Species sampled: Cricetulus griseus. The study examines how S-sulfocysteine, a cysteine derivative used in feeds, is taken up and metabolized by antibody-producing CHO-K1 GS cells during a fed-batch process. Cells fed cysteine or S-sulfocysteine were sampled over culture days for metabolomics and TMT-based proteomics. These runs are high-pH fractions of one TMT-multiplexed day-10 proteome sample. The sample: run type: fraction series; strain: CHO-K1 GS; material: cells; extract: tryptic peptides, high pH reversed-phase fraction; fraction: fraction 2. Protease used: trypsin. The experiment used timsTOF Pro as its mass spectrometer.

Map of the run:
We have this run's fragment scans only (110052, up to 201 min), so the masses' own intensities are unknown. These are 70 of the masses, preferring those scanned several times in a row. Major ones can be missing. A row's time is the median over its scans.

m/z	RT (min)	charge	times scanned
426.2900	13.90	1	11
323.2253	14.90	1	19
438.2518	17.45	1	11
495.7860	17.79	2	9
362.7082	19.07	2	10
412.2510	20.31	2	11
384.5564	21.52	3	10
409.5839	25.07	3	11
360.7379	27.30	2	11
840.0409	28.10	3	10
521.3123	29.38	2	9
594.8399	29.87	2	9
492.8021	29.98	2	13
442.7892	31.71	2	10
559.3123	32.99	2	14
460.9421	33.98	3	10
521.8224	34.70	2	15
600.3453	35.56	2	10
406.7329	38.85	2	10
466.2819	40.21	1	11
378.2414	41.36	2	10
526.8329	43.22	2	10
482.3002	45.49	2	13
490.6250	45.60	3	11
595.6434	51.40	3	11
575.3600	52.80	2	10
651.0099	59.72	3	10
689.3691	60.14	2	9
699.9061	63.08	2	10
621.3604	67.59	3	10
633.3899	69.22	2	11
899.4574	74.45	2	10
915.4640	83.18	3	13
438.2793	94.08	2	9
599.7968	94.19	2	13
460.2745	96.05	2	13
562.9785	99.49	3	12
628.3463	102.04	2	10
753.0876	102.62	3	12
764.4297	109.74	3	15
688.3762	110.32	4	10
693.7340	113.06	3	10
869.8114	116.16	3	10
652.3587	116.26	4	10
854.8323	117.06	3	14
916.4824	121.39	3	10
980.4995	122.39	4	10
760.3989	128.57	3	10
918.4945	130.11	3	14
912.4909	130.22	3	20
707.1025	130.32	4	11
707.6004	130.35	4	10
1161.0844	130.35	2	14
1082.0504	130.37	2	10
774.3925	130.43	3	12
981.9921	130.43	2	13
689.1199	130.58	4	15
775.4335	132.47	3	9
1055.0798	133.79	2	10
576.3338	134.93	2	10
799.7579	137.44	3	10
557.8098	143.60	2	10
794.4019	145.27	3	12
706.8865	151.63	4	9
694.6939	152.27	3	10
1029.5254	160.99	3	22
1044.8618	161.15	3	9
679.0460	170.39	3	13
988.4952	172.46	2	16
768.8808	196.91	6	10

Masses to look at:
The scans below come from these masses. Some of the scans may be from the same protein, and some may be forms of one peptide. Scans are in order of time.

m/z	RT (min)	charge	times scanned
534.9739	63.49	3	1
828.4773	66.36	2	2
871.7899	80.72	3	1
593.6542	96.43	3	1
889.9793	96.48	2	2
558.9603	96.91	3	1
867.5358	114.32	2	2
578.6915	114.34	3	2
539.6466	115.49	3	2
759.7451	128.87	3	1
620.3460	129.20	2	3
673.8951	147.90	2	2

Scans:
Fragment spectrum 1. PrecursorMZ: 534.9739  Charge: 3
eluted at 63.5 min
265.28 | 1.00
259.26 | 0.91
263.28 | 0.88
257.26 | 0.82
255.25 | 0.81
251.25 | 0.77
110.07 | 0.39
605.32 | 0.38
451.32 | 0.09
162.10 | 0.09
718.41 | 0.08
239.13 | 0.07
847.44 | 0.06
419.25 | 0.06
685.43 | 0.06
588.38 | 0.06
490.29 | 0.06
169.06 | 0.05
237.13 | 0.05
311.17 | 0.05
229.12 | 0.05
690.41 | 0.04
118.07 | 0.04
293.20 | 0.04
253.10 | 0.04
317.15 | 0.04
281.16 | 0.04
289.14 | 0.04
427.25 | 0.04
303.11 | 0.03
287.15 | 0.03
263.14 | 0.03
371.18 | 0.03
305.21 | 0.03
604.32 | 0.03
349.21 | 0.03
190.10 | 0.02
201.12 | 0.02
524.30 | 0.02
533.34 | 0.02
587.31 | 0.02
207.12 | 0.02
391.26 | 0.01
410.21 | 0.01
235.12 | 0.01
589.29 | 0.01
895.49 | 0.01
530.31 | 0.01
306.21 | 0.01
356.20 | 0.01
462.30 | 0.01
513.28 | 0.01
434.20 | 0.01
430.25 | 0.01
Likeliest peptide: [+304.2071]-NADIEAPHK[+304.2071]
Est. probability: 0.99
Protein: Protein O-mannosyl-transferase TMTC3 (Tmtc3, A0A9J7F5M0)
Fragment ions: 110.07 = immonium H | 305.21 = intact tag | 391.26 = a1 | 419.25 = b1 | 451.32 = y1 | 462.30 = a2 | 490.29 = b2 | 587.31 = b3-H2O | 588.38 = y2 | 605.32 = b3 | 685.43 = y3 | 690.41 = a4 | 718.41 = b4 | 847.44 = b5

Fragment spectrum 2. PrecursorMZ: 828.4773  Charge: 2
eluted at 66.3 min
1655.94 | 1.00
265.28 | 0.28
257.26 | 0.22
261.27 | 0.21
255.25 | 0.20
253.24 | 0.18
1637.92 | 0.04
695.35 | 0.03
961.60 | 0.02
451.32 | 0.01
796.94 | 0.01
Likeliest peptide: [+304.2071]-SESSPAQTIK[+304.2071]
Est. probability: 0.60
Protein: Protein O-mannosyl-transferase TMTC3 (Tmtc3, A0A9J7F5M0), if the peptide is right
Fragment ions: 451.32 = y1 | 695.35 = b4 | 961.60 = y6 | 1655.94 = prec

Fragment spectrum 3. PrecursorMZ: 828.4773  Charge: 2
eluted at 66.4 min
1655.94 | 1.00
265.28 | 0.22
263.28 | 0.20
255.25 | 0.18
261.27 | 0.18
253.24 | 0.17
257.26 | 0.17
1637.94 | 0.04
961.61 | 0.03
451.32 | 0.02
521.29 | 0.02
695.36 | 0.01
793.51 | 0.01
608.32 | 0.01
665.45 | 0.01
Likeliest peptide: [+304.2071]-SESSPAQTIK[+304.2071]
Est. probability: 0.90
Protein: Protein O-mannosyl-transferase TMTC3 (Tmtc3, A0A9J7F5M0)
Fragment ions: 451.32 = y1 | 521.29 = b2 | 608.32 = b3 | 665.45 = y3 | 695.36 = b4 | 793.51 = y4 | 961.61 = y6 | 1655.94 = prec

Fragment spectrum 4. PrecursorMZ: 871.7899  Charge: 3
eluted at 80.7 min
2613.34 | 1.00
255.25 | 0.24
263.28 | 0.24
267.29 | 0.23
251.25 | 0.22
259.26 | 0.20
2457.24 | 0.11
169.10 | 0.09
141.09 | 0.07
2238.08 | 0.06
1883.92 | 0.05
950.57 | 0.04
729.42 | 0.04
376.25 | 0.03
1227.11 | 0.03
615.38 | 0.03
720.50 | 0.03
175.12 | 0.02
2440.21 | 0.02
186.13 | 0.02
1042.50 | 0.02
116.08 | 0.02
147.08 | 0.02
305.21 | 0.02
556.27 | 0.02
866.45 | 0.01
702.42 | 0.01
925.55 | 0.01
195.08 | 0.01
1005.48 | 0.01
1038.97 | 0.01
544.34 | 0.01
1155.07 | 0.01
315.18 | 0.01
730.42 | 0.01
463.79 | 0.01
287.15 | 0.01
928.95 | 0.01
Likeliest peptide: [+304.2071]-APAANPVSSSSGMSDDDK[+304.2071]IR
Est. probability: 0.90
Protein: Conserved oligomeric Golgi complex subunit 2 (Cog2, A0A8C2QJK9)
Fragment ions: 175.12 = y1 | 305.21 = intact tag | 376.25 = b1 | 544.34 = b3 | 615.38 = b4 | 720.50 = y3 | 729.42 = b5 | 925.55 = b7 | 950.57 = y5 | 1155.07 = b18-NH3++ | 2238.08 = y19 | 2613.34 = prec

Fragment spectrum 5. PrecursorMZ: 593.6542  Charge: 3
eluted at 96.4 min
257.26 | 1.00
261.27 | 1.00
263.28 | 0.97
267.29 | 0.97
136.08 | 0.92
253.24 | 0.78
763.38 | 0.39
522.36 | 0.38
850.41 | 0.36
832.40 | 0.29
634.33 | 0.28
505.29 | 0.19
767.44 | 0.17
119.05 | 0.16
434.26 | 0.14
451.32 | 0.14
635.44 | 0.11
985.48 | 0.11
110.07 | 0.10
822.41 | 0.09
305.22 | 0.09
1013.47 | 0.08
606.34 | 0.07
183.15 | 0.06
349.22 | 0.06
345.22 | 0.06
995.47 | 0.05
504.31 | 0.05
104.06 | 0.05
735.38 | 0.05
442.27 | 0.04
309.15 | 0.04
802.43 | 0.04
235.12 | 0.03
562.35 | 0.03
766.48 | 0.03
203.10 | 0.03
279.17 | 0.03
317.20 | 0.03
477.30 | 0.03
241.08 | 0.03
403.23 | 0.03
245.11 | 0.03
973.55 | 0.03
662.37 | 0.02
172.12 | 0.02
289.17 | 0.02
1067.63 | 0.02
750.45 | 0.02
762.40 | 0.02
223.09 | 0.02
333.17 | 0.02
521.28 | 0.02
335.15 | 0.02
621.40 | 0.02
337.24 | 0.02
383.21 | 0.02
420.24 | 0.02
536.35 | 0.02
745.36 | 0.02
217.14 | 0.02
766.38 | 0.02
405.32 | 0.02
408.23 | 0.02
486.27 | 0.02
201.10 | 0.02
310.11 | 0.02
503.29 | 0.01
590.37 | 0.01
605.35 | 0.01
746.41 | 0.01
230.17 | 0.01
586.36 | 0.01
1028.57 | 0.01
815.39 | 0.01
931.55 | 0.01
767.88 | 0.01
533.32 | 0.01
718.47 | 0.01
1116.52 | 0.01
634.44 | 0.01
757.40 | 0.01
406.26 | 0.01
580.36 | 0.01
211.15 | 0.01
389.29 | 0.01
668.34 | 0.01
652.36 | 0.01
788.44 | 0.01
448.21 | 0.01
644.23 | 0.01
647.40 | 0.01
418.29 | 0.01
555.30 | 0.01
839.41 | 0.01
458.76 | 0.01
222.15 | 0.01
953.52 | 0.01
Likeliest peptide: [+304.2071]-EAEESYMLAK[+304.2071]
Est. probability: 0.99
Protein: Protein O-mannosyl-transferase TMTC3 (Tmtc3, A0A9J7F5M0)
Fragment ions: 104.06 = immonium M | 136.08 = immonium Y | 406.26 = a1 | 434.26 = b1 | 451.32 = y1 | 477.30 = a2 | 505.29 = b2 | 522.36 = y2 | 606.34 = a3 | 634.33 = b3 | 635.44 = y3 | 735.38 = a4 | 763.38 = b4 | 766.48 = y4 | 832.40 = b5-H2O | 850.41 = b5 | 985.48 = a6 | 995.47 = b6-H2O | 1013.47 = b6

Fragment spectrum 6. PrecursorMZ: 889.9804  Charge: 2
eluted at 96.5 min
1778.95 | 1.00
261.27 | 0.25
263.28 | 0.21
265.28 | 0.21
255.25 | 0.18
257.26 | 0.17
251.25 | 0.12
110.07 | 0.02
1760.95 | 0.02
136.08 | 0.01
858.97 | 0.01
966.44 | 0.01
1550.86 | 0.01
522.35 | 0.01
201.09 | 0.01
Likeliest peptide: [+304.2071]-EAEESYMLAK[+304.2071]
Est. probability: 0.60
Protein: Protein O-mannosyl-transferase TMTC3 (Tmtc3, A0A9J7F5M0), if the peptide is right
Fragment ions: 136.08 = immonium Y | 522.35 = y2 | 1778.95 = prec

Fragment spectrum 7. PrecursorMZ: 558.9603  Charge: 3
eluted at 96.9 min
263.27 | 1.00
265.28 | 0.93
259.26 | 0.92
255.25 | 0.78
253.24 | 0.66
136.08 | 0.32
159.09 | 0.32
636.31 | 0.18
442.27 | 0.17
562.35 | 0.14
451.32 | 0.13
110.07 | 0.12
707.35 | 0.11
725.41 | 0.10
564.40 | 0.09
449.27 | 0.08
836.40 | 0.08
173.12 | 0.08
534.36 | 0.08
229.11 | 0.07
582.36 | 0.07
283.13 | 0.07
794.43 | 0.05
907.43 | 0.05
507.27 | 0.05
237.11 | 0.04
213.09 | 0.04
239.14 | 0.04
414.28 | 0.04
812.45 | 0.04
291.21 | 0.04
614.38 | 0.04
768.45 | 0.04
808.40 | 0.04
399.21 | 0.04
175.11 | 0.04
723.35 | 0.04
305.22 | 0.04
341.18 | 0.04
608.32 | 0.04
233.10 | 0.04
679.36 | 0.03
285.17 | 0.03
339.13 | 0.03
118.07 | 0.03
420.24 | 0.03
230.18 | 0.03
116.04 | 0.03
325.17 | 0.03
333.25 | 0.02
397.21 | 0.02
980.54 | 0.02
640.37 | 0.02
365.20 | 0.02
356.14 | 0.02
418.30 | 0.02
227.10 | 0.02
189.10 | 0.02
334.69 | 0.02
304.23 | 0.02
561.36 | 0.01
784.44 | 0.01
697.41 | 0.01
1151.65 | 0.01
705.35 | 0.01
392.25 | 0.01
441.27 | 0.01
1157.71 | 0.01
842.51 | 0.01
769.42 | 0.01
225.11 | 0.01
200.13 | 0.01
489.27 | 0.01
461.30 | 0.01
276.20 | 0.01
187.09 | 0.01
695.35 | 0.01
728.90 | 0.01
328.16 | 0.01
Likeliest peptide: [+304.2071]-DSEAEAWMK[+304.2071]
Est. probability: 0.90
Protein: Protein O-mannosyl-transferase TMTC3 (Tmtc3, A0A9J7F5M0)
Fragment ions: 159.09 = immonium W | 392.25 = a1 | 420.24 = b1 | 451.32 = y1 | 489.27 = b2-H2O | 507.27 = b2 | 582.36 = y2 | 608.32 = a3 | 636.31 = b3 | 679.36 = a4 | 707.35 = b4 | 808.40 = a5 | 836.40 = b5 | 907.43 = b6

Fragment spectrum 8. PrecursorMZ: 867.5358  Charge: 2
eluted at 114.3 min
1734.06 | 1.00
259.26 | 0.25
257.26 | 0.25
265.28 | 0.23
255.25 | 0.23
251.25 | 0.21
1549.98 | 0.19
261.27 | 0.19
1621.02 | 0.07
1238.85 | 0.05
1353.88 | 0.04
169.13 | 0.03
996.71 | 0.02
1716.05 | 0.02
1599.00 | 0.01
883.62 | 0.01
Likeliest peptide: [+42.0106]-AAPVDLELK[+304.2071]K[+304.2071]
Est. probability: 0.90
Protein: Prefoldin subunit 1 (Pfdn1, A0A8C2MTB7)
Fragment ions: 883.62 = y2 | 996.71 = y3 | 1238.85 = y5 | 1353.88 = y6 | 1549.98 = y8 | 1621.02 = y9 | 1734.06 = prec

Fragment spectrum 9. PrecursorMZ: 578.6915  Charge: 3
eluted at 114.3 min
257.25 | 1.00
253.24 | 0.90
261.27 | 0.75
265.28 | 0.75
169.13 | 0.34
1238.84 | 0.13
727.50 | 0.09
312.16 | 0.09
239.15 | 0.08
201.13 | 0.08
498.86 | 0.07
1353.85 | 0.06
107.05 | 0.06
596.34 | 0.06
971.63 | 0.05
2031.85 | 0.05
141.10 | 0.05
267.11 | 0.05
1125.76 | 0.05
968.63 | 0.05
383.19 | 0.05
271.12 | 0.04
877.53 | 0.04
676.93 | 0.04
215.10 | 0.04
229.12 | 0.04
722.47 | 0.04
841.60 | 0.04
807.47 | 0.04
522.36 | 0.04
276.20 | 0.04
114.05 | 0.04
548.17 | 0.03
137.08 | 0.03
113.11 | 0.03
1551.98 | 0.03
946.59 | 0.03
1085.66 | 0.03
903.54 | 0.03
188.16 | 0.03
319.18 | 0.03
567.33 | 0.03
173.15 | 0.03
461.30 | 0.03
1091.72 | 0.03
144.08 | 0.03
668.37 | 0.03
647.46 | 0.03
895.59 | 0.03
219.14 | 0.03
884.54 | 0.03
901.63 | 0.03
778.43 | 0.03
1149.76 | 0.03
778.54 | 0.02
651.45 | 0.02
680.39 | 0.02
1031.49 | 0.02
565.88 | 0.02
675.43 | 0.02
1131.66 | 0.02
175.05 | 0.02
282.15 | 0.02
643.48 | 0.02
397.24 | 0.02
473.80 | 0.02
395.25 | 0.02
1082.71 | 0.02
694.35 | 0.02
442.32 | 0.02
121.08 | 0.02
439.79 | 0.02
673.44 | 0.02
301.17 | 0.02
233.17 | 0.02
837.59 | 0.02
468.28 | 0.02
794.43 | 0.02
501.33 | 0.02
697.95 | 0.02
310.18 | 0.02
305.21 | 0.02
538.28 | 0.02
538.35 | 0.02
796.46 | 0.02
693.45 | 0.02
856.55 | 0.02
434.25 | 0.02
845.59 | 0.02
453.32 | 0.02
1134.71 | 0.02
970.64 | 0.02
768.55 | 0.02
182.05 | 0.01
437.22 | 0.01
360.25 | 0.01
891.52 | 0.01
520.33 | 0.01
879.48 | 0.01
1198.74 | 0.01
Likeliest peptide: [+42.0106]-AAPVDLELK[+304.2071]K[+304.2071]
Est. probability: 0.90
Protein: Prefoldin subunit 1 (Pfdn1, A0A8C2MTB7)
Fragment ions: 114.05 = b1 | 305.21 = intact tag | 442.32 = y2++ | 498.86 = y3++ | 1125.76 = y4 | 1238.84 = y5 | 1353.85 = y6

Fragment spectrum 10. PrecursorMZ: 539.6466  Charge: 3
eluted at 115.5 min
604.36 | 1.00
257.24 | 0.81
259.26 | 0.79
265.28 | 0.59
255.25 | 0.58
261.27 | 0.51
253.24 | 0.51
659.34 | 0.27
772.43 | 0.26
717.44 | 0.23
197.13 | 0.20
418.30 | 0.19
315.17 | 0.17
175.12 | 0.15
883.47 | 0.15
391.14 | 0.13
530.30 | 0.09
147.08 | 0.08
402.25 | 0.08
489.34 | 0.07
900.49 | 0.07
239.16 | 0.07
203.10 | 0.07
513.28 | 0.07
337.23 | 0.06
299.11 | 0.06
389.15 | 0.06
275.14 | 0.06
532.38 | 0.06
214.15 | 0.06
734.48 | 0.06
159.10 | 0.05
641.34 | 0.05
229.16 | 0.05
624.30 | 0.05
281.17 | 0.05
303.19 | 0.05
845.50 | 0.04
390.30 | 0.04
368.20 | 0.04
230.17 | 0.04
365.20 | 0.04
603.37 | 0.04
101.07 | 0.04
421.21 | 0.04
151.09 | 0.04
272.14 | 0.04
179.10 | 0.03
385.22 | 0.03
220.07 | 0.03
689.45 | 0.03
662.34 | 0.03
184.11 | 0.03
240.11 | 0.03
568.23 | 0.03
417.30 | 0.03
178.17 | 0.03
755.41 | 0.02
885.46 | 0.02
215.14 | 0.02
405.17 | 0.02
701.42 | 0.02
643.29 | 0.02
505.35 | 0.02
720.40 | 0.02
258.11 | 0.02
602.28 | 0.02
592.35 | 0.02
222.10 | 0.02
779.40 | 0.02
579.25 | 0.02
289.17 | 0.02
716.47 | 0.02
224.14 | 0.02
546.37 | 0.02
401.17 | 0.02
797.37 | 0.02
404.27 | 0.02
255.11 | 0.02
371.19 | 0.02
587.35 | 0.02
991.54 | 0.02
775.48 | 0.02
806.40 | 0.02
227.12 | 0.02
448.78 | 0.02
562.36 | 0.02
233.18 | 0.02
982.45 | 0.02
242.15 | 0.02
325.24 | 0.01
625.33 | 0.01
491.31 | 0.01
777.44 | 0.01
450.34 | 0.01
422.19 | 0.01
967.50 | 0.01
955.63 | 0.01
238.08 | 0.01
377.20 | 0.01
Likeliest peptide: [+304.2071]-LADIQIEQLNR
Est. probability: 0.99
Protein: Prefoldin subunit 1 (Pfdn1, A0A8C2MTB7)
Fragment ions: 101.07 = immonium Q | 175.12 = y1 | 272.14 = y2-NH3 | 289.17 = y2 | 371.19 = internal-QIE | 385.22 = y3-NH3 | 390.30 = a1 | 402.25 = y3 | 418.30 = b1 | 489.34 = b2 | 513.28 = y4-NH3 | 530.30 = y4 | 604.36 = b3 | 641.34 = y5-H2O | 659.34 = y5 | 689.45 = a4 | 717.44 = b4 | 755.41 = y6-NH3 | 772.43 = y6 | 845.50 = b5 | 883.47 = y7-NH3 | 900.49 = y7

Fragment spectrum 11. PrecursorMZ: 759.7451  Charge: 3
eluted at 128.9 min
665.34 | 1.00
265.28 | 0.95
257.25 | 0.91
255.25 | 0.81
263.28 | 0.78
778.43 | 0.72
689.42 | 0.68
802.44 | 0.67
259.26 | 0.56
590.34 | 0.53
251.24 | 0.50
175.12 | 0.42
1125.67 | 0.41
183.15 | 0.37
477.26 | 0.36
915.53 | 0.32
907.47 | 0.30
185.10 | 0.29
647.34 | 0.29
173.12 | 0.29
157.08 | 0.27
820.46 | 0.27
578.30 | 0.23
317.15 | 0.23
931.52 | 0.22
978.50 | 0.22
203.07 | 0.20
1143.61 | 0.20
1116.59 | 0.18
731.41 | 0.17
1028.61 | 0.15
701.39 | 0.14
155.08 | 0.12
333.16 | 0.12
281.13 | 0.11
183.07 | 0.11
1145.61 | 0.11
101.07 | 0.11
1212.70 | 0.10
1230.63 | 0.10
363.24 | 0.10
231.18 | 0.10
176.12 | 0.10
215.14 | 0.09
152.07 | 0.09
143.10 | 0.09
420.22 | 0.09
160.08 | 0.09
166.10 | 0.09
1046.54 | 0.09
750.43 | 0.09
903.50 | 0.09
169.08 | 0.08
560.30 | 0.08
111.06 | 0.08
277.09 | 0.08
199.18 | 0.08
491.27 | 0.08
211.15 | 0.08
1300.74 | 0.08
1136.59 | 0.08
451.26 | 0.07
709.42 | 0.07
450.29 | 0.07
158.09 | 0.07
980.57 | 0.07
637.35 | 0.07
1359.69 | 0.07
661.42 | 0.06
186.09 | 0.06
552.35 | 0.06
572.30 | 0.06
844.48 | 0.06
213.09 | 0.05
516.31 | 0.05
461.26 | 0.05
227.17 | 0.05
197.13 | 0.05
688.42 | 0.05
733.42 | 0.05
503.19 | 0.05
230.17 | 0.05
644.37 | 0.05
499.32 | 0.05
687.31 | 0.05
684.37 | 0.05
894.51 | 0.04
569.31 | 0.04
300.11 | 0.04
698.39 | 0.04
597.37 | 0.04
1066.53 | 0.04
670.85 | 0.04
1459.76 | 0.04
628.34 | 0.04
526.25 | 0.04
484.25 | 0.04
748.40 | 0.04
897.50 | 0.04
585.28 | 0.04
Likeliest peptide: [+304.2071]-DASSLEASSPLLTGQVLER
Est. probability: 0.99
Protein: Conserved oligomeric Golgi complex subunit 2 (Cog2, A0A8C2QJK9)
Fragment ions: 101.07 = immonium Q | 158.09 = y1-NH3 | 175.12 = y1 | 491.27 = b2 | 516.31 = y4 | 560.30 = b3-H2O | 578.30 = b3 | 637.35 = a4 | 644.37 = y5 | 647.34 = b4-H2O | 665.34 = b4 | 684.37 = y6-NH3 | 701.39 = y6 | 750.43 = a5 | 778.43 = b5 | 802.44 = y7 | 907.47 = b6 | 915.53 = y8 | 978.50 = b7 | 1028.61 = y9 | 1125.67 = y10 | 1212.70 = y11

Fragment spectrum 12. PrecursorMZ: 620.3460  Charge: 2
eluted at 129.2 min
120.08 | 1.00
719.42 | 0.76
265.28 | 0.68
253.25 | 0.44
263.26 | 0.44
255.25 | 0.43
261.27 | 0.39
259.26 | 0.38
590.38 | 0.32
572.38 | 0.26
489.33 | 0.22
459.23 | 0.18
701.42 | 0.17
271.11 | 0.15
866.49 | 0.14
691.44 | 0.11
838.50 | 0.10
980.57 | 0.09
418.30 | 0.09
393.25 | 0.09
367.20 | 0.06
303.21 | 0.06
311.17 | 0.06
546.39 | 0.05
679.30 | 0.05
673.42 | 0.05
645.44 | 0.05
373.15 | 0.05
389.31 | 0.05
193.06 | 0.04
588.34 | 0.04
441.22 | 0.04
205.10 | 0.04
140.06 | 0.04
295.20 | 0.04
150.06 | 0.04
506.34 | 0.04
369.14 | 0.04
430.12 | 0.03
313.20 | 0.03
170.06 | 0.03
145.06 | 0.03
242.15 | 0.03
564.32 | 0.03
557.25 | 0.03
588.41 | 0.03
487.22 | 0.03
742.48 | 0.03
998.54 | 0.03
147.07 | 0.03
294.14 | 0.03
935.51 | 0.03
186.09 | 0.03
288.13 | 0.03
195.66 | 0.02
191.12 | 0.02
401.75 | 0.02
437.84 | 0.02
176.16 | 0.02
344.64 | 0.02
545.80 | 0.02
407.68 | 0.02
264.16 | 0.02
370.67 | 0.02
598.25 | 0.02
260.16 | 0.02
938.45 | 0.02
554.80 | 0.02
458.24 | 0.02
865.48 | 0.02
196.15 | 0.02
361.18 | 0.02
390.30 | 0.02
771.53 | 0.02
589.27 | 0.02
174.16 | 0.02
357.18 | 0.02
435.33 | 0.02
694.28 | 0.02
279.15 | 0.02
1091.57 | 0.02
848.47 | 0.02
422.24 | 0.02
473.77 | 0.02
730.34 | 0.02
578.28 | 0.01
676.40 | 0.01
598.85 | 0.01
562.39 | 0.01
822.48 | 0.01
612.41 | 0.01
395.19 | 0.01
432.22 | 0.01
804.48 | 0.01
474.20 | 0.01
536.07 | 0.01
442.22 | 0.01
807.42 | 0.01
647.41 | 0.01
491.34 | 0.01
Likeliest peptide: [+304.2071]-IATEFNQL
Est. probability: 0.98
Protein: Conserved oligomeric Golgi complex subunit 2 (Cog2, A0A8C2QJK9)
Fragment ions: 120.08 = immonium F | 260.16 = y2 | 357.18 = y3-NH3 | 390.30 = a1 | 418.30 = b1 | 489.33 = b2 | 562.39 = a3 | 572.38 = b3-H2O | 590.38 = b3 | 701.42 = b4-H2O | 719.42 = b4 | 838.50 = a5 | 848.47 = b5-H2O | 866.49 = b5 | 1091.57 = b7-NH3

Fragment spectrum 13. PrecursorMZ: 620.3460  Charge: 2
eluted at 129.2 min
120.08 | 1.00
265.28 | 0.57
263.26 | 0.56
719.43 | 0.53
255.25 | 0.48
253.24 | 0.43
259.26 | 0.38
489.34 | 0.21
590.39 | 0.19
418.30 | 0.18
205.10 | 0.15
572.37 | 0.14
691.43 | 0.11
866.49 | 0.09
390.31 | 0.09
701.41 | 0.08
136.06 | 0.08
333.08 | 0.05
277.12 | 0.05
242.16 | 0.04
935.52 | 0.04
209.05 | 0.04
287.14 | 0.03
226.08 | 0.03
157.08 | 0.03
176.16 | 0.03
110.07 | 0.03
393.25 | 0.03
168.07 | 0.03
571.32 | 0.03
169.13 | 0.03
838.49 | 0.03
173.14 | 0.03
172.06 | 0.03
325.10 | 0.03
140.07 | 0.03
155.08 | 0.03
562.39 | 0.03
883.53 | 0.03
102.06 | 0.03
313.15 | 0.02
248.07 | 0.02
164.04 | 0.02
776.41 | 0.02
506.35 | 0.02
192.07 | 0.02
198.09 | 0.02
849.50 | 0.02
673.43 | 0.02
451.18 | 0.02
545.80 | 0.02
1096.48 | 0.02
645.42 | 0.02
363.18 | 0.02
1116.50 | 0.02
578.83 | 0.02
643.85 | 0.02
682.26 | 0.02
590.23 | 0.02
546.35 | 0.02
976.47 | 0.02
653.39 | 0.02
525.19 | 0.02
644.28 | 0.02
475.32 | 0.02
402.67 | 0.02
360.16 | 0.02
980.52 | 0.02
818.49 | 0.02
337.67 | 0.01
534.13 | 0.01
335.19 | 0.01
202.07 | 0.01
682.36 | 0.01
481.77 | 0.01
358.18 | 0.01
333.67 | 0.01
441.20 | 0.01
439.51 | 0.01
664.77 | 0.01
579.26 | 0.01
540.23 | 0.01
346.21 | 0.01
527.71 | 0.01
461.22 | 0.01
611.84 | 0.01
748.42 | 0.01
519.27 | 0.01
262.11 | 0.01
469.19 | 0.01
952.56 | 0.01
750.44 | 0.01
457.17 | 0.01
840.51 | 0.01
Same precursor as scan 12 and at about the same time. Recurring here: scan 12's b1, b2, b3, b4 and b5.
Likeliest peptide: [+304.2071]-IATEFNQL
Est. probability: 0.95
Protein: Conserved oligomeric Golgi complex subunit 2 (Cog2, A0A8C2QJK9)
Fragment ions: 102.06 = immonium E | 120.08 = immonium F | 390.31 = a1 | 418.30 = b1 | 489.34 = b2 | 562.39 = a3 | 572.37 = b3-H2O | 590.39 = b3 | 611.84 = prec-NH3++ | 691.43 = a4 | 701.41 = b4-H2O | 719.43 = b4 | 838.49 = a5 | 866.49 = b5

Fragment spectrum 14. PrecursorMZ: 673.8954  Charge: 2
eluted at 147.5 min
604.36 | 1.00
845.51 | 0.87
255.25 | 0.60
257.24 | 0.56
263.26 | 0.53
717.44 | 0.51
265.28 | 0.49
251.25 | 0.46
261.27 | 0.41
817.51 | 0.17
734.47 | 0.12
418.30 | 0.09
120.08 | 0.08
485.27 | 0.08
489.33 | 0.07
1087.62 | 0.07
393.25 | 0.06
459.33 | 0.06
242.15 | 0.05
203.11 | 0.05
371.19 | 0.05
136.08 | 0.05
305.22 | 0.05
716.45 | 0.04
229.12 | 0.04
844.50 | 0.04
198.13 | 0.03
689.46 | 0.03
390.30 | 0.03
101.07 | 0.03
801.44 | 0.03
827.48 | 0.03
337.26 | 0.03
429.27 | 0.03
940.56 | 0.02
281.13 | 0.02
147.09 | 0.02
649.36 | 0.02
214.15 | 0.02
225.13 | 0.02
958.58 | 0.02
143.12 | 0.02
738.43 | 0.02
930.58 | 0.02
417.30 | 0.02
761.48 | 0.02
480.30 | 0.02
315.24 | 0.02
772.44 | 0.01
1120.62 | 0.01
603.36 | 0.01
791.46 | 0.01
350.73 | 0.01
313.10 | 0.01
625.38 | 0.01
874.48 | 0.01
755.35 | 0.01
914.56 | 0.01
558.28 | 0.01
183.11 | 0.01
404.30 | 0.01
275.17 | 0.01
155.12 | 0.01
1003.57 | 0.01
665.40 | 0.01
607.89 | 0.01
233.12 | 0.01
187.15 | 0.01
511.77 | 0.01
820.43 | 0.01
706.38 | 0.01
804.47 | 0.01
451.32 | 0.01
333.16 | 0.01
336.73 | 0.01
Relative to scan 10, this peptide measures about 270.14 Da lighter. The peaks in common include that scan's b1, b2, b3, b4 and b5.
Likeliest peptide: [+304.2071]-LADIQIEQL
Est. probability: 0.95
Protein: Prefoldin subunit 1 (Pfdn1, A0A8C2MTB7)
Fragment ions: 371.19 = y3-H2O | 390.30 = a1 | 418.30 = b1 | 485.27 = y4-NH3 | 489.33 = b2 | 604.36 = b3 | 717.44 = b4 | 817.51 = a5 | 827.48 = b5-H2O | 845.51 = b5 | 958.58 = b6 | 1087.62 = b7

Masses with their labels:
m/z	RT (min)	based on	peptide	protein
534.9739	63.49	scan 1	[+304.2071]-NADIEAPHK[+304.2071]	Tmtc3
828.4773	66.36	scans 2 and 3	[+304.2071]-SESSPAQTIK[+304.2071]	Tmtc3
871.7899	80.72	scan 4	[+304.2071]-APAANPVSSSSGMSDDDK[+304.2071]IR	Cog2
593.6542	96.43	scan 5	[+304.2071]-EAEESYMLAK[+304.2071]	Tmtc3
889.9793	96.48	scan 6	[+304.2071]-EAEESYMLAK[+304.2071] (uncertain)	Tmtc3, if the peptide is right
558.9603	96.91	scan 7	[+304.2071]-DSEAEAWMK[+304.2071]	Tmtc3
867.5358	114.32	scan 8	[+42.0106]-AAPVDLELK[+304.2071]K[+304.2071]	Pfdn1
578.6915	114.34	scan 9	[+42.0106]-AAPVDLELK[+304.2071]K[+304.2071]	Pfdn1
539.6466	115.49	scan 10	[+304.2071]-LADIQIEQLNR	Pfdn1
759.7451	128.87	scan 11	[+304.2071]-DASSLEASSPLLTGQVLER	Cog2
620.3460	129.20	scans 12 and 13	[+304.2071]-IATEFNQL	Cog2
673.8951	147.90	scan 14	[+304.2071]-LADIQIEQL	Pfdn1

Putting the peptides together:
- Scans 1, 3, 5 and 7: 4 peptides of Protein O-mannosyl-transferase TMTC3 (Tmtc3, A0A9J7F5M0). These scans cover residues 507-516, 693-701, 863-872 and 888-896 of its 925 residues. Scans 2 and 6 may belong here too.
- Scans 4, 11, 12 and 13: 3 peptides of Conserved oligomeric Golgi complex subunit 2 (Cog2, A0A8C2QJK9). These scans cover residues 154-180 and 665-684 of its 730 residues.
- Scans 8, 9, 10 and 14: 3 peptides of Prefoldin subunit 1 (Pfdn1, A0A8C2MTB7). These scans cover residues 2-11 and 29-39 of its 122 residues.